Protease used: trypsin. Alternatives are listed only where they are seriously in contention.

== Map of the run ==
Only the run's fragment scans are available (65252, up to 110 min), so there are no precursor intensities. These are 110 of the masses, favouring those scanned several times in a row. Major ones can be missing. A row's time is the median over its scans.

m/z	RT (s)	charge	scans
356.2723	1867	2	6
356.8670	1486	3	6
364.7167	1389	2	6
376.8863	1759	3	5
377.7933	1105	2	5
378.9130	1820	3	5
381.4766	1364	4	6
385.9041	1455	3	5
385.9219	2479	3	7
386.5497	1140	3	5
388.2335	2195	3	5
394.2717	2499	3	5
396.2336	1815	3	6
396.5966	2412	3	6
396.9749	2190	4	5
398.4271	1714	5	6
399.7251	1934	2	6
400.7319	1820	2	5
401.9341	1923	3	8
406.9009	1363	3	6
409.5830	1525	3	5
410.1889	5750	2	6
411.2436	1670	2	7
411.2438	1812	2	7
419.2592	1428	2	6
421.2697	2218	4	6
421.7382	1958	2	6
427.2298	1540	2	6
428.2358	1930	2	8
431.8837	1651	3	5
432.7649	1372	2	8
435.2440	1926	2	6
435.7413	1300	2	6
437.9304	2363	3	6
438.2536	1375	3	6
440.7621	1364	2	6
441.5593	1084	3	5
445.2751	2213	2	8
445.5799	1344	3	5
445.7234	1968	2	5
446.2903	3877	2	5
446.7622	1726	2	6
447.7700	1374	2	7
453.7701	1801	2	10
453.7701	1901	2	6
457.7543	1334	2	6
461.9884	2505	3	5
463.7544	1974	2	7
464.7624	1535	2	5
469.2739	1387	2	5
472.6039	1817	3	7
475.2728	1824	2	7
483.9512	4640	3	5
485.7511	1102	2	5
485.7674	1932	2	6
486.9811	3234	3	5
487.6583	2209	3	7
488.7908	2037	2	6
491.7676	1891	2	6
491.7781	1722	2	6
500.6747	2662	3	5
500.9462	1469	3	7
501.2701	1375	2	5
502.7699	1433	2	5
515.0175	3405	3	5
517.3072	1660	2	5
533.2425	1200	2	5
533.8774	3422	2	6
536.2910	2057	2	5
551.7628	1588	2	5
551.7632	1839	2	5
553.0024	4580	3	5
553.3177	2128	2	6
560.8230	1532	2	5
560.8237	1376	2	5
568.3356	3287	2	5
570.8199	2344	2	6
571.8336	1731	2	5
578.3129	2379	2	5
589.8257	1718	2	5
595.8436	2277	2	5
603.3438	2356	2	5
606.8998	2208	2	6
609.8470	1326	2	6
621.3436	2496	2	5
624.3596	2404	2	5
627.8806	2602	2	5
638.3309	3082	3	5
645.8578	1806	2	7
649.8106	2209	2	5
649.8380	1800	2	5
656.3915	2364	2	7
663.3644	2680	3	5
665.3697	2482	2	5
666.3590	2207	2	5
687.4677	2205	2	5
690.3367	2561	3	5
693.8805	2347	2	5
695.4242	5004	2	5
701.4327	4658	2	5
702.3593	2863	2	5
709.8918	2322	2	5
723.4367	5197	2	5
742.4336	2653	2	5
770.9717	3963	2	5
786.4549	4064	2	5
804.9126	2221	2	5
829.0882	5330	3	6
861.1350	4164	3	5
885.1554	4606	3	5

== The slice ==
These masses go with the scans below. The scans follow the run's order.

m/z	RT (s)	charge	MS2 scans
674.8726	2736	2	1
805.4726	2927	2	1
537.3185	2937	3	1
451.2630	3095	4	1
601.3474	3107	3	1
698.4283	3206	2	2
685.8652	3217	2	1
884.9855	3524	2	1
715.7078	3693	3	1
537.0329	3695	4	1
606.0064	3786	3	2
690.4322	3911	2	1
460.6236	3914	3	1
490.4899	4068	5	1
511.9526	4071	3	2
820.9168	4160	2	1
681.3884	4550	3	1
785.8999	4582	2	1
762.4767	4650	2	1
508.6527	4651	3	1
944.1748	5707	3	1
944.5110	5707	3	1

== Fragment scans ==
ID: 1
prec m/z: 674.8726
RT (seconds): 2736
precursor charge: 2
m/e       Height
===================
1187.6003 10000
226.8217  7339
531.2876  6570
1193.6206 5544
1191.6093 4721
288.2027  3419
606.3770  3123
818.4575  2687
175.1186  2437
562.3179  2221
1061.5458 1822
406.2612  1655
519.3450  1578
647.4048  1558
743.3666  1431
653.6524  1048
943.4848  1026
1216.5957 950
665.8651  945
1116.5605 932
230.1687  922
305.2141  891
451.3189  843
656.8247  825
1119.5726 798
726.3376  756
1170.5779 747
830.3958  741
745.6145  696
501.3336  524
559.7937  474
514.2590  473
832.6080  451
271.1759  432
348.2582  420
Peptide call: [TMTpro]-TISPDNEIR
ID confidence: 99%
Interpreted peaks: 175.12 [y1], 271.18 [y2-NH3], 288.20 [y2], 305.21 [intact tag], 406.26 [b1], 501.33 [b2-H2O], 514.26 [y4-NH3], 519.35 [b2], 531.29 [y4], 606.38 [b3], 665.87 [prec-H2O(2+)], 726.34 [y6-NH3], 743.37 [y6], 818.46 [b5], 830.40 [y7], 943.48 [y8], 1061.55 [b7]

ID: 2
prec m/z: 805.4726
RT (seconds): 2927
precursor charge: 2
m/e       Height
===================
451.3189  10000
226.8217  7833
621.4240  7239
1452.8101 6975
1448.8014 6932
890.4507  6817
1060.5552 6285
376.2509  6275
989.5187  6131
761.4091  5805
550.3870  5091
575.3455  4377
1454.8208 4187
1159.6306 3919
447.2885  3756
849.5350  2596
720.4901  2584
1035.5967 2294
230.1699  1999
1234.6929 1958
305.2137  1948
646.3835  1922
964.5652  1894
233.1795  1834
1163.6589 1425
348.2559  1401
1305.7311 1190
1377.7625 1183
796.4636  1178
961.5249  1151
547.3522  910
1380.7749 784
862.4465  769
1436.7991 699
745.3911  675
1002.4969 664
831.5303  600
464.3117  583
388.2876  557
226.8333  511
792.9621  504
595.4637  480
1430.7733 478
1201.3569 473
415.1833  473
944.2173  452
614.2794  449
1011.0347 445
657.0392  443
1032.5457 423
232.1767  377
Peptide call: [TMTpro]-AAQADEVAVK[TMTpro]
ID confidence: 99%
Interpreted peaks: 305.21 [intact tag], 348.26 [a1], 376.25 [b1], 415.18 [ADEV internal], 447.29 [b2], 451.32 [y1], 547.35 [a3], 550.39 [y2], 575.35 [b3], 621.42 [y3], 646.38 [b4], 720.49 [y4], 761.41 [b5], 796.46 [prec-H2O(2+)], 831.53 [y5-H2O], 849.54 [y5], 890.45 [b6], 961.52 [a7], 964.57 [y6], 989.52 [b7], 1035.60 [y7], 1060.56 [b8], 1159.63 [b9], 1163.66 [y8], 1234.69 [y9]

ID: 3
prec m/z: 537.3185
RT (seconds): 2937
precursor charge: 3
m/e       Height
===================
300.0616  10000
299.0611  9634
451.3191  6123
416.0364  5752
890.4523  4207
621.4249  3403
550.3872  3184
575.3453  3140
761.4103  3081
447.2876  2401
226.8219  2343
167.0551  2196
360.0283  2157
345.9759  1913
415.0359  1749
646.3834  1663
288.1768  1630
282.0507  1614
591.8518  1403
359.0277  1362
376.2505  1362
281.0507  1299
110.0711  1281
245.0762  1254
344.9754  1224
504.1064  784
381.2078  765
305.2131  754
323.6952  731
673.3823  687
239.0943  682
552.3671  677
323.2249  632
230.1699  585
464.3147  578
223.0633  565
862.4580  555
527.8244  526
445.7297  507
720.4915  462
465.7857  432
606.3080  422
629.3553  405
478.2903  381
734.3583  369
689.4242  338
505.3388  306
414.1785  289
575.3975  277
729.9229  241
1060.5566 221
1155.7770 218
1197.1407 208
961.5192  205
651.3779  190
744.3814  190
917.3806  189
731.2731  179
The same neutral mass as scan 2, at another charge and at about the same time. Shared peaks include that scan's b4, b5, b6, b8, y1, y2, y3 and y4.
Peptide call: [TMTpro]-AAQADEVAVK[TMTpro]
ID confidence: 99%
Interpreted peaks: 305.21 [intact tag], 376.25 [b1], 447.29 [b2], 451.32 [y1], 550.39 [y2], 575.35 [b3], 621.42 [y3], 629.36 [b4-NH3], 646.38 [b4], 720.49 [y4], 744.38 [b5-NH3], 761.41 [b5], 862.46 [a6], 890.45 [b6], 1060.56 [b8]

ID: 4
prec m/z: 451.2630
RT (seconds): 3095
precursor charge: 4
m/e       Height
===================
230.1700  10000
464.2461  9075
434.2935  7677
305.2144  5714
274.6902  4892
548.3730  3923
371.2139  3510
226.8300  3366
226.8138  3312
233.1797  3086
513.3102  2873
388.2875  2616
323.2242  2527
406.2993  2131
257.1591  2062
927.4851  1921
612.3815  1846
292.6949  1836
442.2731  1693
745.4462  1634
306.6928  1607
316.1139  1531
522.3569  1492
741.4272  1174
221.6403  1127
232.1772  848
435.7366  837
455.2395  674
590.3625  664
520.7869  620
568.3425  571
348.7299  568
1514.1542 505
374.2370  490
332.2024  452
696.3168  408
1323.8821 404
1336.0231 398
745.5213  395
Peptide call: [TMTpro]-HAVEEGLVDPK[TMTpro]
ID confidence: 99%
Interpreted peaks: 221.64 [b1(2+)], 257.16 [b2(2+)], 274.69 [y2(2+)], 305.21 [intact tag], 306.69 [b3(2+)], 316.11 [EEG internal], 332.20 [y3(2+)], 371.21 [b4(2+)], 434.29 [y1-NH3], 435.74 [b5(2+)], 442.27 [b1], 455.24 [b6-H2O(2+)], 464.25 [b6(2+)], 513.31 [b2], 520.79 [b7(2+)], 548.37 [y2], 612.38 [b3], 741.43 [b4], 745.45 [y4-NH3], 927.49 [b6]

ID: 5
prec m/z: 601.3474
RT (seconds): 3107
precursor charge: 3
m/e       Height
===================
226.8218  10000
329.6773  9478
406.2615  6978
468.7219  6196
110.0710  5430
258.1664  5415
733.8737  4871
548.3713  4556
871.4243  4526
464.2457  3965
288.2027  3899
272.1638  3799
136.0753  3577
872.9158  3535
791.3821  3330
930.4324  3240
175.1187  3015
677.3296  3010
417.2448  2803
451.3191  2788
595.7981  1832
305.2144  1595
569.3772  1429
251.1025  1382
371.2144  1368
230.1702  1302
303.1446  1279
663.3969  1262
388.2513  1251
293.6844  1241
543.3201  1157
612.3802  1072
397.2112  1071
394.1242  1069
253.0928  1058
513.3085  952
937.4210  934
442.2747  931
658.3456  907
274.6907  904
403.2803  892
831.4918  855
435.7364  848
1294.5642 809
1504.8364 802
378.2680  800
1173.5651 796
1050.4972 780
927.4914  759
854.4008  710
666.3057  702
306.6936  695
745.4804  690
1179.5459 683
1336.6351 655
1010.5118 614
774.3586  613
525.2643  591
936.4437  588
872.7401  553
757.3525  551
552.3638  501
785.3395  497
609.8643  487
Same neutral mass as scan 4, in a different charge state and at about the same time. Recurring here: that scan's b3, b3(2+), b4(2+), b5(2+), b6, b6(2+), y2 and y2(2+).
Peptide call: [TMTpro]-HAVEEGLVDPK[TMTpro]
ID confidence: 99%
Interpreted peaks: 110.07 [immonium H], 274.69 [y2(2+)], 305.21 [intact tag], 306.69 [b3(2+)], 371.21 [b4(2+)], 435.74 [b5(2+)], 442.27 [b1], 451.32 [y1], 464.25 [b6(2+)], 513.31 [b2], 548.37 [y2], 612.38 [b3], 663.40 [y3], 927.49 [b6]
Probably co-isolated: [TMTpro]-THDYDLYYRPNQDELR, charge 4, m/z 601.30; its peaks: 175.12 [y1], 288.20 [y2], 417.24 [y3], 543.32 [b2], 658.35 [b3], 871.42 [y7], 936.44 [b5]

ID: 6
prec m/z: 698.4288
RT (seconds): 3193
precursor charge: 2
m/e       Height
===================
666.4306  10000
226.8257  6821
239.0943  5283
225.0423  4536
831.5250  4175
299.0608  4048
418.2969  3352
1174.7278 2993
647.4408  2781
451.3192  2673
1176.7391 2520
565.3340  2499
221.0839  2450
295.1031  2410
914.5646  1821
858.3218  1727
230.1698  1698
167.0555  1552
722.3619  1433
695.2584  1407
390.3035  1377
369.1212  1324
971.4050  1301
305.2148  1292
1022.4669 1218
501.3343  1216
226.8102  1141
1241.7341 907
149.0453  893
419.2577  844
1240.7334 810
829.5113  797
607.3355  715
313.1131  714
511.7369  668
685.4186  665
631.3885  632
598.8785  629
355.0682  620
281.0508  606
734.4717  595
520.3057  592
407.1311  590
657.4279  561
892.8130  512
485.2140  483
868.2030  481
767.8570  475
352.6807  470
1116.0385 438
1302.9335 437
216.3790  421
Peptide call: [TMTpro]-LM[Oxidation]PSPVK[TMTpro]
ID confidence: 98%
Interpreted peaks: 305.21 [intact tag], 390.30 [a1], 418.30 [b1], 451.32 [y1], 501.33 [b2-CH4SO], 565.33 [b2], 647.44 [y3], 666.43 [prec-CH4SO(2+)], 685.42 [b4-CH4SO], 734.47 [y4], 831.53 [y5], 914.56 [y6-CH4SO]

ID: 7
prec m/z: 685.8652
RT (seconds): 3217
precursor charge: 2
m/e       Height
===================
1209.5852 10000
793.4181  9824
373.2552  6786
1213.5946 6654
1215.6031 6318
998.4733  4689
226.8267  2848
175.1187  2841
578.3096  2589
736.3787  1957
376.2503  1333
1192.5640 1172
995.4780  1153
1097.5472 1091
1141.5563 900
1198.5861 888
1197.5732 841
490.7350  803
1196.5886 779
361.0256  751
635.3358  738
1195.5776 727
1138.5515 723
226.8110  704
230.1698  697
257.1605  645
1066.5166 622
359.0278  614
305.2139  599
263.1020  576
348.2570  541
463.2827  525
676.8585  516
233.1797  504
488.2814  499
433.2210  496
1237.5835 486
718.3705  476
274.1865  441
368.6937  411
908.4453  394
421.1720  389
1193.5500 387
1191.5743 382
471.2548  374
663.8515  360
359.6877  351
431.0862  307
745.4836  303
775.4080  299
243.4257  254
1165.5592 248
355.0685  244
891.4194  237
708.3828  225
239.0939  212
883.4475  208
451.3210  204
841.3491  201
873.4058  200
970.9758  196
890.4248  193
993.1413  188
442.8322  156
Peptide call: [TMTpro]-ASDGTFDVVR
ID confidence: 99%
Interpreted peaks: 175.12 [y1], 257.16 [y2-NH3], 263.10 [FD internal], 274.19 [y2], 305.21 [intact tag], 348.26 [a1], 373.26 [y3], 376.25 [b1], 421.17 [DGTF internal], 463.28 [b2], 471.25 [y4-NH3], 488.28 [y4], 578.31 [b3], 635.34 [b4], 676.86 [prec-H2O(2+)], 708.38 [a5], 718.37 [b5-H2O], 736.38 [b5], 775.41 [y7-H2O], 793.42 [y7], 883.45 [b6], 891.42 [y8-NH3], 908.45 [y8], 995.48 [y9], 998.47 [b7], 1097.55 [b8]

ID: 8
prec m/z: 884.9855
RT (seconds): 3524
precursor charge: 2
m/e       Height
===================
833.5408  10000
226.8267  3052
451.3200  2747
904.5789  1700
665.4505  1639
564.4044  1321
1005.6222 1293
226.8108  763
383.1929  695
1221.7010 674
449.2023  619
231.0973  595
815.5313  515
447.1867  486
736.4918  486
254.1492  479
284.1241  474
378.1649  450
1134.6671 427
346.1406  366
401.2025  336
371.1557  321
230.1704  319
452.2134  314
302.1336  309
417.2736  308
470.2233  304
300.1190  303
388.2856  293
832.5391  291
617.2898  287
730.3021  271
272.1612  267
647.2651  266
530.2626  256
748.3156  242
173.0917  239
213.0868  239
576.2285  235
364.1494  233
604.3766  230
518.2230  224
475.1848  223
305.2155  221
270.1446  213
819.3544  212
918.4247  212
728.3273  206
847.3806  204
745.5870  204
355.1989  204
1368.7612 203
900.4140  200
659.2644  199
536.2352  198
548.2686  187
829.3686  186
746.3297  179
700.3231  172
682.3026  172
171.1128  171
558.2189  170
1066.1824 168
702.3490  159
Peptide call: VATEFSETAPATLK[TMTpro]
ID confidence: 99%
Interpreted peaks: 171.11 [b2], 173.09 [AT internal], 213.09 [TE-H2O internal], 231.10 [TE internal], 254.15 [b3-H2O], 270.14 [TAP internal], 272.16 [b3], 284.12 [ATE-H2O internal], 302.13 [ATE internal], 305.22 [intact tag], 346.14 [EFS-H2O internal], 364.15 [EFS internal], 378.16 [TEF internal], 383.19 [b4-H2O], 401.20 [b4], 449.20 [ATEF internal], 451.32 [y1], 530.26 [b5-H2O], 548.27 [b5], 564.40 [y2], 617.29 [b6-H2O], 665.45 [y3], 736.49 [y4], 746.33 [b7-H2O], 815.53 [y5-H2O], 833.54 [y5], 847.38 [b8-H2O], 904.58 [y6], 918.42 [b9-H2O], 1005.62 [y7], 1134.67 [y8], 1221.70 [y9], 1368.76 [y10]

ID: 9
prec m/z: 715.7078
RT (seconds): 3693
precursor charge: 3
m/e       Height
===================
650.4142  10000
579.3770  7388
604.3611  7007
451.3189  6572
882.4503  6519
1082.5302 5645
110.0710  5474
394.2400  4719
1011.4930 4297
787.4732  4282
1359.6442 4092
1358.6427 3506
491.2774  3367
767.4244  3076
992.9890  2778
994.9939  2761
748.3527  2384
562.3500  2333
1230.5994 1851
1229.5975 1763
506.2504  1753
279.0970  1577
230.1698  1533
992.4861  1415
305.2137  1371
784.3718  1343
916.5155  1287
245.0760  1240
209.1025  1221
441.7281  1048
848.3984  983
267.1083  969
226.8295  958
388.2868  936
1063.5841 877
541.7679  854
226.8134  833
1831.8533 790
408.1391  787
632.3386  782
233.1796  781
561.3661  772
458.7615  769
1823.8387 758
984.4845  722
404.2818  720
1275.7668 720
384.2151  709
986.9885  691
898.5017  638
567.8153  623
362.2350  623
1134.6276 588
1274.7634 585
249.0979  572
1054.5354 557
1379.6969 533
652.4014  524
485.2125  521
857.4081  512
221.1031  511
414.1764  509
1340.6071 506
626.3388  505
Peptide call: [TMTpro]-GEIYDEAFEHAQK[TMTpro]
ID confidence: 99%
Interpreted peaks: 110.07 [immonium H], 209.10 [HA internal], 245.08 [DE internal], 249.10 [EH-H2O internal], 267.11 [EH internal], 279.10 [YD internal], 305.21 [intact tag], 362.24 [b1], 394.24 [y4(2+)], 408.14 [YDE internal], 414.18 [FEH internal], 451.32 [y1], 458.76 [y5(2+)], 485.21 [AFEH internal], 491.28 [b2], 561.37 [y2-H2O], 562.35 [y2-NH3], 567.82 [y7(2+)], 579.38 [y2], 604.36 [b3], 632.34 [y8(2+)], 650.41 [y3], 748.35 [b10(2+)], 767.42 [b4], 787.47 [y4], 882.45 [b5], 898.50 [y5-H2O], 916.52 [y5], 1011.49 [b6], 1054.54 [a7], 1063.58 [y6], 1082.53 [b7], 1134.63 [y7], 1229.60 [b8], 1230.60 [b8 isotope], 1358.64 [b9], 1359.64 [b9 isotope]

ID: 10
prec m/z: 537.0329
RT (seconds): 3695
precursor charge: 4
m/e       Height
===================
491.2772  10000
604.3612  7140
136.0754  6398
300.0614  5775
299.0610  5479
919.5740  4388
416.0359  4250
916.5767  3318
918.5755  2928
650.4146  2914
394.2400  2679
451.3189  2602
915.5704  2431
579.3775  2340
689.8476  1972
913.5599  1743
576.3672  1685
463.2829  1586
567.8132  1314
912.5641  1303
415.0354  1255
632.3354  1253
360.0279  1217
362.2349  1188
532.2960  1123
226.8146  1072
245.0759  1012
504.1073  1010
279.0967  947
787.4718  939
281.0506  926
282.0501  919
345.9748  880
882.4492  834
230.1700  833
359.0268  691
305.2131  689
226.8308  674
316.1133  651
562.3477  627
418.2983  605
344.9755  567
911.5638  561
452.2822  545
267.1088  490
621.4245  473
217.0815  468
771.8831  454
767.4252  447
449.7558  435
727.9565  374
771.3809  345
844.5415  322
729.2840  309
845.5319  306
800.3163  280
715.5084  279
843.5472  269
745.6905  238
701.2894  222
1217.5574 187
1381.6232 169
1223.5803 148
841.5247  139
The same neutral mass as scan 9, at another charge and at about the same time. Recurring here: that scan's b5, y1, y2, y3, y4, y4(2+), y7(2+) and y8(2+).
Peptide call: [TMTpro]-GEIYDEAFEHAQK[TMTpro]
ID confidence: 99%
Interpreted peaks: 136.08 [immonium Y], 217.08 [DE-CO internal], 245.08 [DE internal], 267.11 [EH internal], 279.10 [YD internal], 305.21 [intact tag], 316.11 [DEA internal], 362.23 [b1], 394.24 [y4(2+)], 449.76 [y5-H2O(2+)], 451.32 [y1], 463.28 [a2], 491.28 [b2], 532.30 [y6(2+)], 562.35 [y2-NH3], 567.81 [y7(2+)], 576.37 [a3], 579.38 [y2], 604.36 [b3], 632.34 [y8(2+)], 650.41 [y3], 689.85 [y9(2+)], 767.43 [b4], 771.38 [y10(2+)], 771.88 [y10(2+) isotope], 787.47 [y4], 882.45 [b5]

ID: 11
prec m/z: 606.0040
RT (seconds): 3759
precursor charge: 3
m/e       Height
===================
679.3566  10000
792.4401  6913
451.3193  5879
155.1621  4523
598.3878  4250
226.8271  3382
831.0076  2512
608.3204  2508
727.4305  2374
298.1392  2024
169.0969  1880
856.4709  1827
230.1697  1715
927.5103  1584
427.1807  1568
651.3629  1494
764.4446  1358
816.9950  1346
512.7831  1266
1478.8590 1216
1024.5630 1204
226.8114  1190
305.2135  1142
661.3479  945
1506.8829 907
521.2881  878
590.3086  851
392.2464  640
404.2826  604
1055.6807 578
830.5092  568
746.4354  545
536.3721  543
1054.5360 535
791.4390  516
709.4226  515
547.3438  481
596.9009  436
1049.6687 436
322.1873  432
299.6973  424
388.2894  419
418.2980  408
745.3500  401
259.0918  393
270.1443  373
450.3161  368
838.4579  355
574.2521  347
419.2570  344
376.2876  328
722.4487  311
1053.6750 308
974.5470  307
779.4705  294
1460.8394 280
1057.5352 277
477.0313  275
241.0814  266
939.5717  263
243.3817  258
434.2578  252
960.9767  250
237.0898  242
Peptide call: [TMTpro]-SESAIPAEQ[Deamidated]FK[TMTpro]
ID confidence: 99%
Interpreted peaks: 169.10 [PA internal], 241.08 [EQ[Deamidated]-H2O internal], 259.09 [EQ[Deamidated] internal], 298.14 [PAE internal], 299.70 [y2(2+)], 305.21 [intact tag], 392.25 [b1], 427.18 [PAEQ[Deamidated] internal], 451.32 [y1], 512.78 [y6(2+)], 521.29 [b2], 574.25 [PAEQ[Deamidated]F internal], 590.31 [b3-H2O], 598.39 [y2], 608.32 [b3], 651.36 [a4], 661.35 [b4-H2O], 679.36 [b4], 709.42 [y3-H2O], 727.43 [y3], 764.44 [a5], 792.44 [b5], 838.46 [y4-H2O], 856.47 [y4], 927.51 [y5], 1024.56 [y6]

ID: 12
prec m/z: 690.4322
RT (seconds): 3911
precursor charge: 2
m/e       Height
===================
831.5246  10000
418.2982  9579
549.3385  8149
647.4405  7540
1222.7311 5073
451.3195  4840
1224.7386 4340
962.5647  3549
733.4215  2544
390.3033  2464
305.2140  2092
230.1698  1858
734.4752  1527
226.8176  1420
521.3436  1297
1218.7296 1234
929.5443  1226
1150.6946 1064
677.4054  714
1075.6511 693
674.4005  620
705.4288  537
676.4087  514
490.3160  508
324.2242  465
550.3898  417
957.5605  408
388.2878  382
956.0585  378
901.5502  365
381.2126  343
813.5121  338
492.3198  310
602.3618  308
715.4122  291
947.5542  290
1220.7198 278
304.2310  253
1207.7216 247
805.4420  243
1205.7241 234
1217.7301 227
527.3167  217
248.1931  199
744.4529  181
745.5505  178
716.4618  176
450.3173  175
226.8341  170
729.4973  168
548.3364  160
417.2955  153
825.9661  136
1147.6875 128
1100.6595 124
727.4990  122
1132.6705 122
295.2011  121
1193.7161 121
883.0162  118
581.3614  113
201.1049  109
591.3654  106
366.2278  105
Against scan 6, the neutral mass is about 15.99 Da lighter. Recurring here: that scan's b1, y1, y3, y4 and y5. Shifted by that mass: that scan's b2 to 549.34.
Peptide call: [TMTpro]-LMPSPVK[TMTpro]
ID confidence: 99%
Interpreted peaks: 305.21 [intact tag], 381.21 [PSPV internal], 390.30 [a1], 418.30 [b1], 451.32 [y1], 521.34 [a2], 549.34 [b2], 550.39 [y2], 647.44 [y3], 705.43 [a4], 715.41 [b4-H2O], 716.46 [y4-H2O], 733.42 [b4], 734.48 [y4], 813.51 [y5-H2O], 831.52 [y5], 901.55 [a6], 929.54 [b6], 962.56 [y6]

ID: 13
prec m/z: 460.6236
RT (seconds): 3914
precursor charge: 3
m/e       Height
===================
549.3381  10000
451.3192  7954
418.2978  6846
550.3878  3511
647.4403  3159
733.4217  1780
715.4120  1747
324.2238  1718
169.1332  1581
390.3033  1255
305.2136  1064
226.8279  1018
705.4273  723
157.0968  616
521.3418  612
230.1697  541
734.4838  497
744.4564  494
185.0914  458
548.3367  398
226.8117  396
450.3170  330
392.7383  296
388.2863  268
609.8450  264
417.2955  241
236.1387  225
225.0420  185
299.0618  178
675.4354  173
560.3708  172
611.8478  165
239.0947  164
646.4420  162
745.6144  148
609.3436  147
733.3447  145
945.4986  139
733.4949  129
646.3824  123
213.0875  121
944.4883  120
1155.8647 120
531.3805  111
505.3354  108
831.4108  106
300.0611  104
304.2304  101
The same neutral mass as scan 12, in a different charge state and at about the same time. Recurring here: that scan's b1, b2, b4, y1, y2 and y3.
Peptide call: [TMTpro]-LMPSPVK[TMTpro]
ID confidence: 99%
Interpreted peaks: 157.10 [PS-CO internal], 185.09 [PS internal], 305.21 [intact tag], 324.22 [y3(2+)], 390.30 [a1], 418.30 [b1], 451.32 [y1], 521.34 [a2], 549.34 [b2], 550.39 [y2], 647.44 [y3], 705.43 [a4], 715.41 [b4-H2O], 733.42 [b4]

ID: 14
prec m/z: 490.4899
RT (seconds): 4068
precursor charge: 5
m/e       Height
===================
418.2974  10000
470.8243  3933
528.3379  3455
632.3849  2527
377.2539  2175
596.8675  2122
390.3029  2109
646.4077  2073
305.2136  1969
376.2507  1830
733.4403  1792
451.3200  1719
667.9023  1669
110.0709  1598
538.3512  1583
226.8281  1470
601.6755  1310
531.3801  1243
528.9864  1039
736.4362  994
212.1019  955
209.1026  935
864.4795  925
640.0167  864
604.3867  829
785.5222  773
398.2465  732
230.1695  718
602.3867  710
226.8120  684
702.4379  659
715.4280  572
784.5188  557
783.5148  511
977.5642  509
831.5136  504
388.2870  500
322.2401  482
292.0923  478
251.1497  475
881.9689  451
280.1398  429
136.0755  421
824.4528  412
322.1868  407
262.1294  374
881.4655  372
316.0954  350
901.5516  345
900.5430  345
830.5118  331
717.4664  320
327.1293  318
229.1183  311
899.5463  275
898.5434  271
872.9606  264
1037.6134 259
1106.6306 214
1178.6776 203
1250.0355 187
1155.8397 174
Peptide call: [TMTpro]-IIDSMIHAAHN[Deamidated]GK[TMTpro]K[TMTpro]
ID confidence: 99%
Interpreted peaks: 110.07 [immonium H], 209.10 [HA internal], 229.12 [ID internal], 251.15 [IH internal], 280.14 [HAA internal], 305.21 [intact tag], 322.19 [IHA internal], 390.30 [a1], 398.25 [y5(3+)], 418.30 [b1], 451.32 [y1], 470.82 [y3(2+)], 528.34 [y4(2+)], 528.99 [y9(3+)], 531.38 [b2], 596.87 [y5(2+)], 601.68 [y11(3+)], 632.38 [y6(2+)], 640.02 [y12(3+)], 646.41 [b3], 667.90 [y7(2+)], 715.43 [b4-H2O], 733.44 [b4], 736.44 [y8(2+)], 864.48 [b5], 977.56 [b6]

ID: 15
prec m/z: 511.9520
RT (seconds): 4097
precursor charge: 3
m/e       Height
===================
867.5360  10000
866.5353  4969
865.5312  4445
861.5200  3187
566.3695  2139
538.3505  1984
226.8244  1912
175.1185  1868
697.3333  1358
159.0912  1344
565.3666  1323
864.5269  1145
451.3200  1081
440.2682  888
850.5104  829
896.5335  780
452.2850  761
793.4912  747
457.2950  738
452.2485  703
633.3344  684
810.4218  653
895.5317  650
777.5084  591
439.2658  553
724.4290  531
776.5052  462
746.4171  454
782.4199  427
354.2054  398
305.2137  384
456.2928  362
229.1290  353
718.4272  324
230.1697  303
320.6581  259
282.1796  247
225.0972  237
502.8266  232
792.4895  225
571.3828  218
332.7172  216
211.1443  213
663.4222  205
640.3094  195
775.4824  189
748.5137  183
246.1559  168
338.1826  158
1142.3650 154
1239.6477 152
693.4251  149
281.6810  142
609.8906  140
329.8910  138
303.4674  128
Peptide call: [TMTpro]-M[Oxidation]MGGLWSK[TMTpro]
ID confidence: 95%
Interpreted peaks: 159.09 [immonium W], 305.21 [intact tag], 354.21 [y3-NH3(2+)], 451.32 [y1], 452.25 [b1], 538.35 [y2], 633.33 [b4-CH4SO], 640.31 [b3], 697.33 [b4], 724.43 [y3], 746.42 [b5-CH4SO], 782.42 [a5], 810.42 [b5]

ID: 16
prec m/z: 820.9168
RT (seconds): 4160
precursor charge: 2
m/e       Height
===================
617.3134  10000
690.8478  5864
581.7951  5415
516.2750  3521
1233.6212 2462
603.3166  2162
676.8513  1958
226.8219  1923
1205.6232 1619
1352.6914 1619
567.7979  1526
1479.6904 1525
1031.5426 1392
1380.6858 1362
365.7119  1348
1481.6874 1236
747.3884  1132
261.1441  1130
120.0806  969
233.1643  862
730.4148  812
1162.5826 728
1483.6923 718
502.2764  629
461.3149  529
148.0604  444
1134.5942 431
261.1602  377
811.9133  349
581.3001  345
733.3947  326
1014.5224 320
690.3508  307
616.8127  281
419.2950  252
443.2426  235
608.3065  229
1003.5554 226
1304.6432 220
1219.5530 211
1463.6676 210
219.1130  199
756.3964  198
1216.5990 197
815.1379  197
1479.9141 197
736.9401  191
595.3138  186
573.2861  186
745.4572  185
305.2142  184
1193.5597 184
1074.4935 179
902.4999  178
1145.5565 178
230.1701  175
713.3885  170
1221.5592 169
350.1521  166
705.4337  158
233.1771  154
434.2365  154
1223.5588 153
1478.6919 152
Peptide call: [TMTpro]-RPGDTAEMAFLE
ID confidence: 99%
Interpreted peaks: 120.08 [immonium F], 148.06 [y1], 219.11 [AF internal], 233.16 [FL-CO internal], 261.14 [y2], 261.16 [FL internal], 305.21 [intact tag], 350.15 [MAF internal], 443.24 [b6-NH3(2+)], 461.31 [b1], 516.28 [b7(2+)], 573.29 [b8-NH3(2+)], 581.80 [b8(2+)], 608.31 [b9-H2O(2+)], 617.31 [b9(2+)], 690.85 [b10(2+)], 713.39 [b4-NH3], 730.41 [b4], 747.39 [b11(2+)], 811.91 [prec-H2O(2+)], 902.50 [b6], 1014.52 [b7-NH3], 1031.54 [b7], 1134.59 [a8], 1145.56 [b8-NH3], 1162.58 [b8], 1205.62 [a9], 1216.60 [b9-NH3], 1233.62 [b9], 1352.69 [a10], 1380.69 [b10]

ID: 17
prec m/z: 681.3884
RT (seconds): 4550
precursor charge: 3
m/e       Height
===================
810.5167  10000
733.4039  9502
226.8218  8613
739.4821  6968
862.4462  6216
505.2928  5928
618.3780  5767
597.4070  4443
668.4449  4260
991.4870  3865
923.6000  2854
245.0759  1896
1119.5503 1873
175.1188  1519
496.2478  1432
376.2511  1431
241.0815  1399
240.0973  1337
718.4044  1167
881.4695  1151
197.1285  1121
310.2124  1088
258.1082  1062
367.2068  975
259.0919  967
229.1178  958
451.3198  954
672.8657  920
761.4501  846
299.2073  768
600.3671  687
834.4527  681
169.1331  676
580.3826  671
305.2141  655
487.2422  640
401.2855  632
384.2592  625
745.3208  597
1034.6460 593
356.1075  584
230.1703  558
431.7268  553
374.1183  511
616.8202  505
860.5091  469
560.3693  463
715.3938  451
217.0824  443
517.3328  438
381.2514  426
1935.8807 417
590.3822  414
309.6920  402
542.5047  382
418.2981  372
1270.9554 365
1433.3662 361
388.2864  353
Peptide call: [TMTpro]-AEIDEEQLAAAPVIIR
ID confidence: 99%
Interpreted peaks: 169.13 [PV-CO internal], 175.12 [y1], 197.13 [PV internal], 217.08 [DE-CO internal], 229.12 [ID internal], 240.10 [EQ-H2O internal], 241.08 [EE-H2O internal], 245.08 [DE internal], 258.11 [EQ internal], 259.09 [EE internal], 299.21 [y5(2+)], 305.21 [intact tag], 310.21 [PVI internal], 356.11 [DEE-H2O internal], 374.12 [DEE internal], 376.25 [b1], 381.25 [APVI internal], 384.26 [y3-NH3], 401.29 [y3], 505.29 [b2], 580.38 [y5-NH3], 590.38 [a3], 597.41 [y5], 600.37 [b3-H2O], 618.38 [b3], 668.44 [y6], 715.39 [b4-H2O], 733.40 [b4], 739.48 [y7], 810.52 [y8], 834.45 [a5], 862.45 [b5], 923.60 [y9], 991.49 [b6], 1119.55 [b7]

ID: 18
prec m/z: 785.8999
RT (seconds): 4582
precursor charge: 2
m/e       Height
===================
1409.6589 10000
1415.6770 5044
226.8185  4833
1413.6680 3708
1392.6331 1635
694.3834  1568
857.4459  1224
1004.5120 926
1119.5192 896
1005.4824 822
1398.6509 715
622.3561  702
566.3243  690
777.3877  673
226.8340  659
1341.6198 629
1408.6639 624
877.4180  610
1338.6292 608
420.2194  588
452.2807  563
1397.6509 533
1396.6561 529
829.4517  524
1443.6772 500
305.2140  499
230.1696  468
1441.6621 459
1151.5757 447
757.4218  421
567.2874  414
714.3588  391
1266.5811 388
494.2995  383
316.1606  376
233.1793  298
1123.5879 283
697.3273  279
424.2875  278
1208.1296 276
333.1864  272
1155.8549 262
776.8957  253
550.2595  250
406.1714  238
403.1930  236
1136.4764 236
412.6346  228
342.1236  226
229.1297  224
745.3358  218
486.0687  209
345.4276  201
Peptide call: [TMTpro]-FNQYFFSSAR
ID confidence: 99%
Interpreted peaks: 229.13 [y2-NH3], 305.21 [intact tag], 316.16 [y3-NH3], 333.19 [y3], 403.19 [y4-NH3], 406.17 [NQY internal], 420.22 [y4], 424.29 [a1], 452.28 [b1], 550.26 [y5-NH3], 566.32 [b2], 567.29 [y5], 694.38 [b3], 697.33 [y6-NH3], 714.36 [y6], 776.90 [prec-H2O(2+)], 777.39 [prec-NH3(2+)], 829.45 [a4], 857.45 [b4], 877.42 [y7], 1004.51 [b5], 1005.48 [y8], 1119.52 [y9], 1123.59 [a6], 1151.58 [b6]

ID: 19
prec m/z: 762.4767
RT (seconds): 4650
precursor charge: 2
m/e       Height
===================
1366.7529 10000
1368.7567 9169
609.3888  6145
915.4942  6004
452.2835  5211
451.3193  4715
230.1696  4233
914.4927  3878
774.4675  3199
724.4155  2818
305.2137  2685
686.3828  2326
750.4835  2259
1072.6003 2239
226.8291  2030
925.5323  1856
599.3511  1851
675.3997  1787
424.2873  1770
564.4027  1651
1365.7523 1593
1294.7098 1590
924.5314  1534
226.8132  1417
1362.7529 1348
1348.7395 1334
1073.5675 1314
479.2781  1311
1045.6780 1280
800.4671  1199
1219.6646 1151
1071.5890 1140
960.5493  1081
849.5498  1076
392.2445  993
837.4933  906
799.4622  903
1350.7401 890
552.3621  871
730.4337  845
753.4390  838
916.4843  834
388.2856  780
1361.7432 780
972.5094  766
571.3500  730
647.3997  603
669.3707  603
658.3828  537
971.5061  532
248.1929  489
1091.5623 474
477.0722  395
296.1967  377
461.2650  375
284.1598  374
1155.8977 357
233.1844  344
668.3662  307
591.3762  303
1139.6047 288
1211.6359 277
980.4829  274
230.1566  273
Peptide call: [TMTpro]-SSPVVWLK[TMTpro]
ID confidence: 99%
Interpreted peaks: 305.21 [intact tag], 392.24 [b1], 451.32 [y1], 461.27 [b2-H2O], 479.28 [b2], 564.40 [y2], 647.40 [a4], 675.40 [b4], 750.48 [y3], 774.47 [b5], 849.55 [y4], 960.55 [b6], 1045.68 [y6]
Probably co-isolated: [TMTpro]-FFSIDGTK[TMTpro], charge 2, m/z 761.94; its peaks: 599.35 [b2], 609.39 [y3], 686.38 [b3], 724.42 [y4], 799.46 [b4], 914.49 [b5], 924.53 [y6]

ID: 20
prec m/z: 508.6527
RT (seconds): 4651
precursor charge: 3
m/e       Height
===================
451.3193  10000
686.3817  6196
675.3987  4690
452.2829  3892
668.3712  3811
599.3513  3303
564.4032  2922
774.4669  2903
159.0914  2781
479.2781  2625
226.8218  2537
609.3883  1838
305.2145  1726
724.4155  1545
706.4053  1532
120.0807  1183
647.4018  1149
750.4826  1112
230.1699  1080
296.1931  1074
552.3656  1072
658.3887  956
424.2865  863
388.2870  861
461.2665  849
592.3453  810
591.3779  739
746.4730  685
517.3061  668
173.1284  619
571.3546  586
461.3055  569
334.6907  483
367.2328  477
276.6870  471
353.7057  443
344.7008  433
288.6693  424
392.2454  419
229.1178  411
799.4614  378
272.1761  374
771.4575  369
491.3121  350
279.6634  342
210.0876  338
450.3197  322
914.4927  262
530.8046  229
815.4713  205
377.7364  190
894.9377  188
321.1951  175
The same neutral mass as scan 19, in a different charge state and at about the same time. Shared peaks include that scan's b1, b2, b4, b5, y1, y2 and y3.
Peptide call: [TMTpro]-SSPVVWLK[TMTpro]
ID confidence: 99%
Interpreted peaks: 159.09 [immonium W], 305.21 [intact tag], 367.23 [y3-NH3(2+)], 392.25 [b1], 451.32 [y1], 461.27 [b2-H2O], 479.28 [b2], 564.40 [y2], 647.40 [a4], 675.40 [b4], 746.47 [a5], 750.48 [y3], 774.47 [b5]

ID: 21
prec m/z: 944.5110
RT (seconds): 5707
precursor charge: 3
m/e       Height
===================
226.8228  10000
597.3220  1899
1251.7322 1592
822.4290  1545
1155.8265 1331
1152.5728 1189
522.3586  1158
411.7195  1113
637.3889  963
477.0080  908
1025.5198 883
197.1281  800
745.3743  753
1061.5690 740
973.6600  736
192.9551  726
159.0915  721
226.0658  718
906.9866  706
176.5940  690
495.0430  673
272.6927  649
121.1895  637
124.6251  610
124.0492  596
Peptide call: [TMTpro]-EYPQMAQWLQPVFASLDAK[TMTpro] picked at isotope +1
ID confidence: 90%
Interpreted peaks: 159.09 [immonium W], 522.36 [y2], 597.32 [b2], 637.39 [y3], 822.43 [b4], 1152.57 [b7], 1251.73 [y9]

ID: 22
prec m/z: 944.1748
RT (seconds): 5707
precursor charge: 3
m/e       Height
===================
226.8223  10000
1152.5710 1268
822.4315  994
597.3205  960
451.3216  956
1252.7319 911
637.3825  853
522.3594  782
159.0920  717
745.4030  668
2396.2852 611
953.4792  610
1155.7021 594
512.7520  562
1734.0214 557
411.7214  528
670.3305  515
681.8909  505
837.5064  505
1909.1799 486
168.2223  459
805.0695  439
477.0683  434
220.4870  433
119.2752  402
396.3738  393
Peptide call: [TMTpro]-EYPQMAQWLQPVFASLDAK[TMTpro]
ID confidence: 90%
Interpreted peaks: 159.09 [immonium W], 451.32 [y1], 522.36 [y2], 597.32 [b2], 637.38 [y3], 681.89 [y10-NH3(2+)], 745.40 [y17(3+)], 822.43 [b4], 837.51 [y5], 953.48 [b5], 1152.57 [b7]

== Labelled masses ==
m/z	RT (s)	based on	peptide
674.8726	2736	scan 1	[TMTpro]-TISPDNEIR
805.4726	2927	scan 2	[TMTpro]-AAQADEVAVK[TMTpro]
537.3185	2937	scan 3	[TMTpro]-AAQADEVAVK[TMTpro]
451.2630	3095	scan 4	[TMTpro]-HAVEEGLVDPK[TMTpro]
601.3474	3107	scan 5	[TMTpro]-HAVEEGLVDPK[TMTpro]
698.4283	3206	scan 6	[TMTpro]-LM[Oxidation]PSPVK[TMTpro]
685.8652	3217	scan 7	[TMTpro]-ASDGTFDVVR
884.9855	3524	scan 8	VATEFSETAPATLK[TMTpro]
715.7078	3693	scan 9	[TMTpro]-GEIYDEAFEHAQK[TMTpro]
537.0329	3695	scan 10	[TMTpro]-GEIYDEAFEHAQK[TMTpro]
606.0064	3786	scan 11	[TMTpro]-SESAIPAEQ[Deamidated]FK[TMTpro]
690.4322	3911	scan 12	[TMTpro]-LMPSPVK[TMTpro]
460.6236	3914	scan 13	[TMTpro]-LMPSPVK[TMTpro]
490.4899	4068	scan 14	[TMTpro]-IIDSMIHAAHN[Deamidated]GK[TMTpro]K[TMTpro]
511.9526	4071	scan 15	[TMTpro]-M[Oxidation]MGGLWSK[TMTpro]
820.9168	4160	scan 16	[TMTpro]-RPGDTAEMAFLE
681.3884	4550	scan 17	[TMTpro]-AEIDEEQLAAAPVIIR
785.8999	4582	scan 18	[TMTpro]-FNQYFFSSAR
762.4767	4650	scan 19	[TMTpro]-SSPVVWLK[TMTpro]
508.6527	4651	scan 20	[TMTpro]-SSPVVWLK[TMTpro]
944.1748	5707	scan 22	[TMTpro]-EYPQMAQWLQPVFASLDAK[TMTpro]
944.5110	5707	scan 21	[TMTpro]-EYPQMAQWLQPVFASLDAK[TMTpro] picked at isotope +1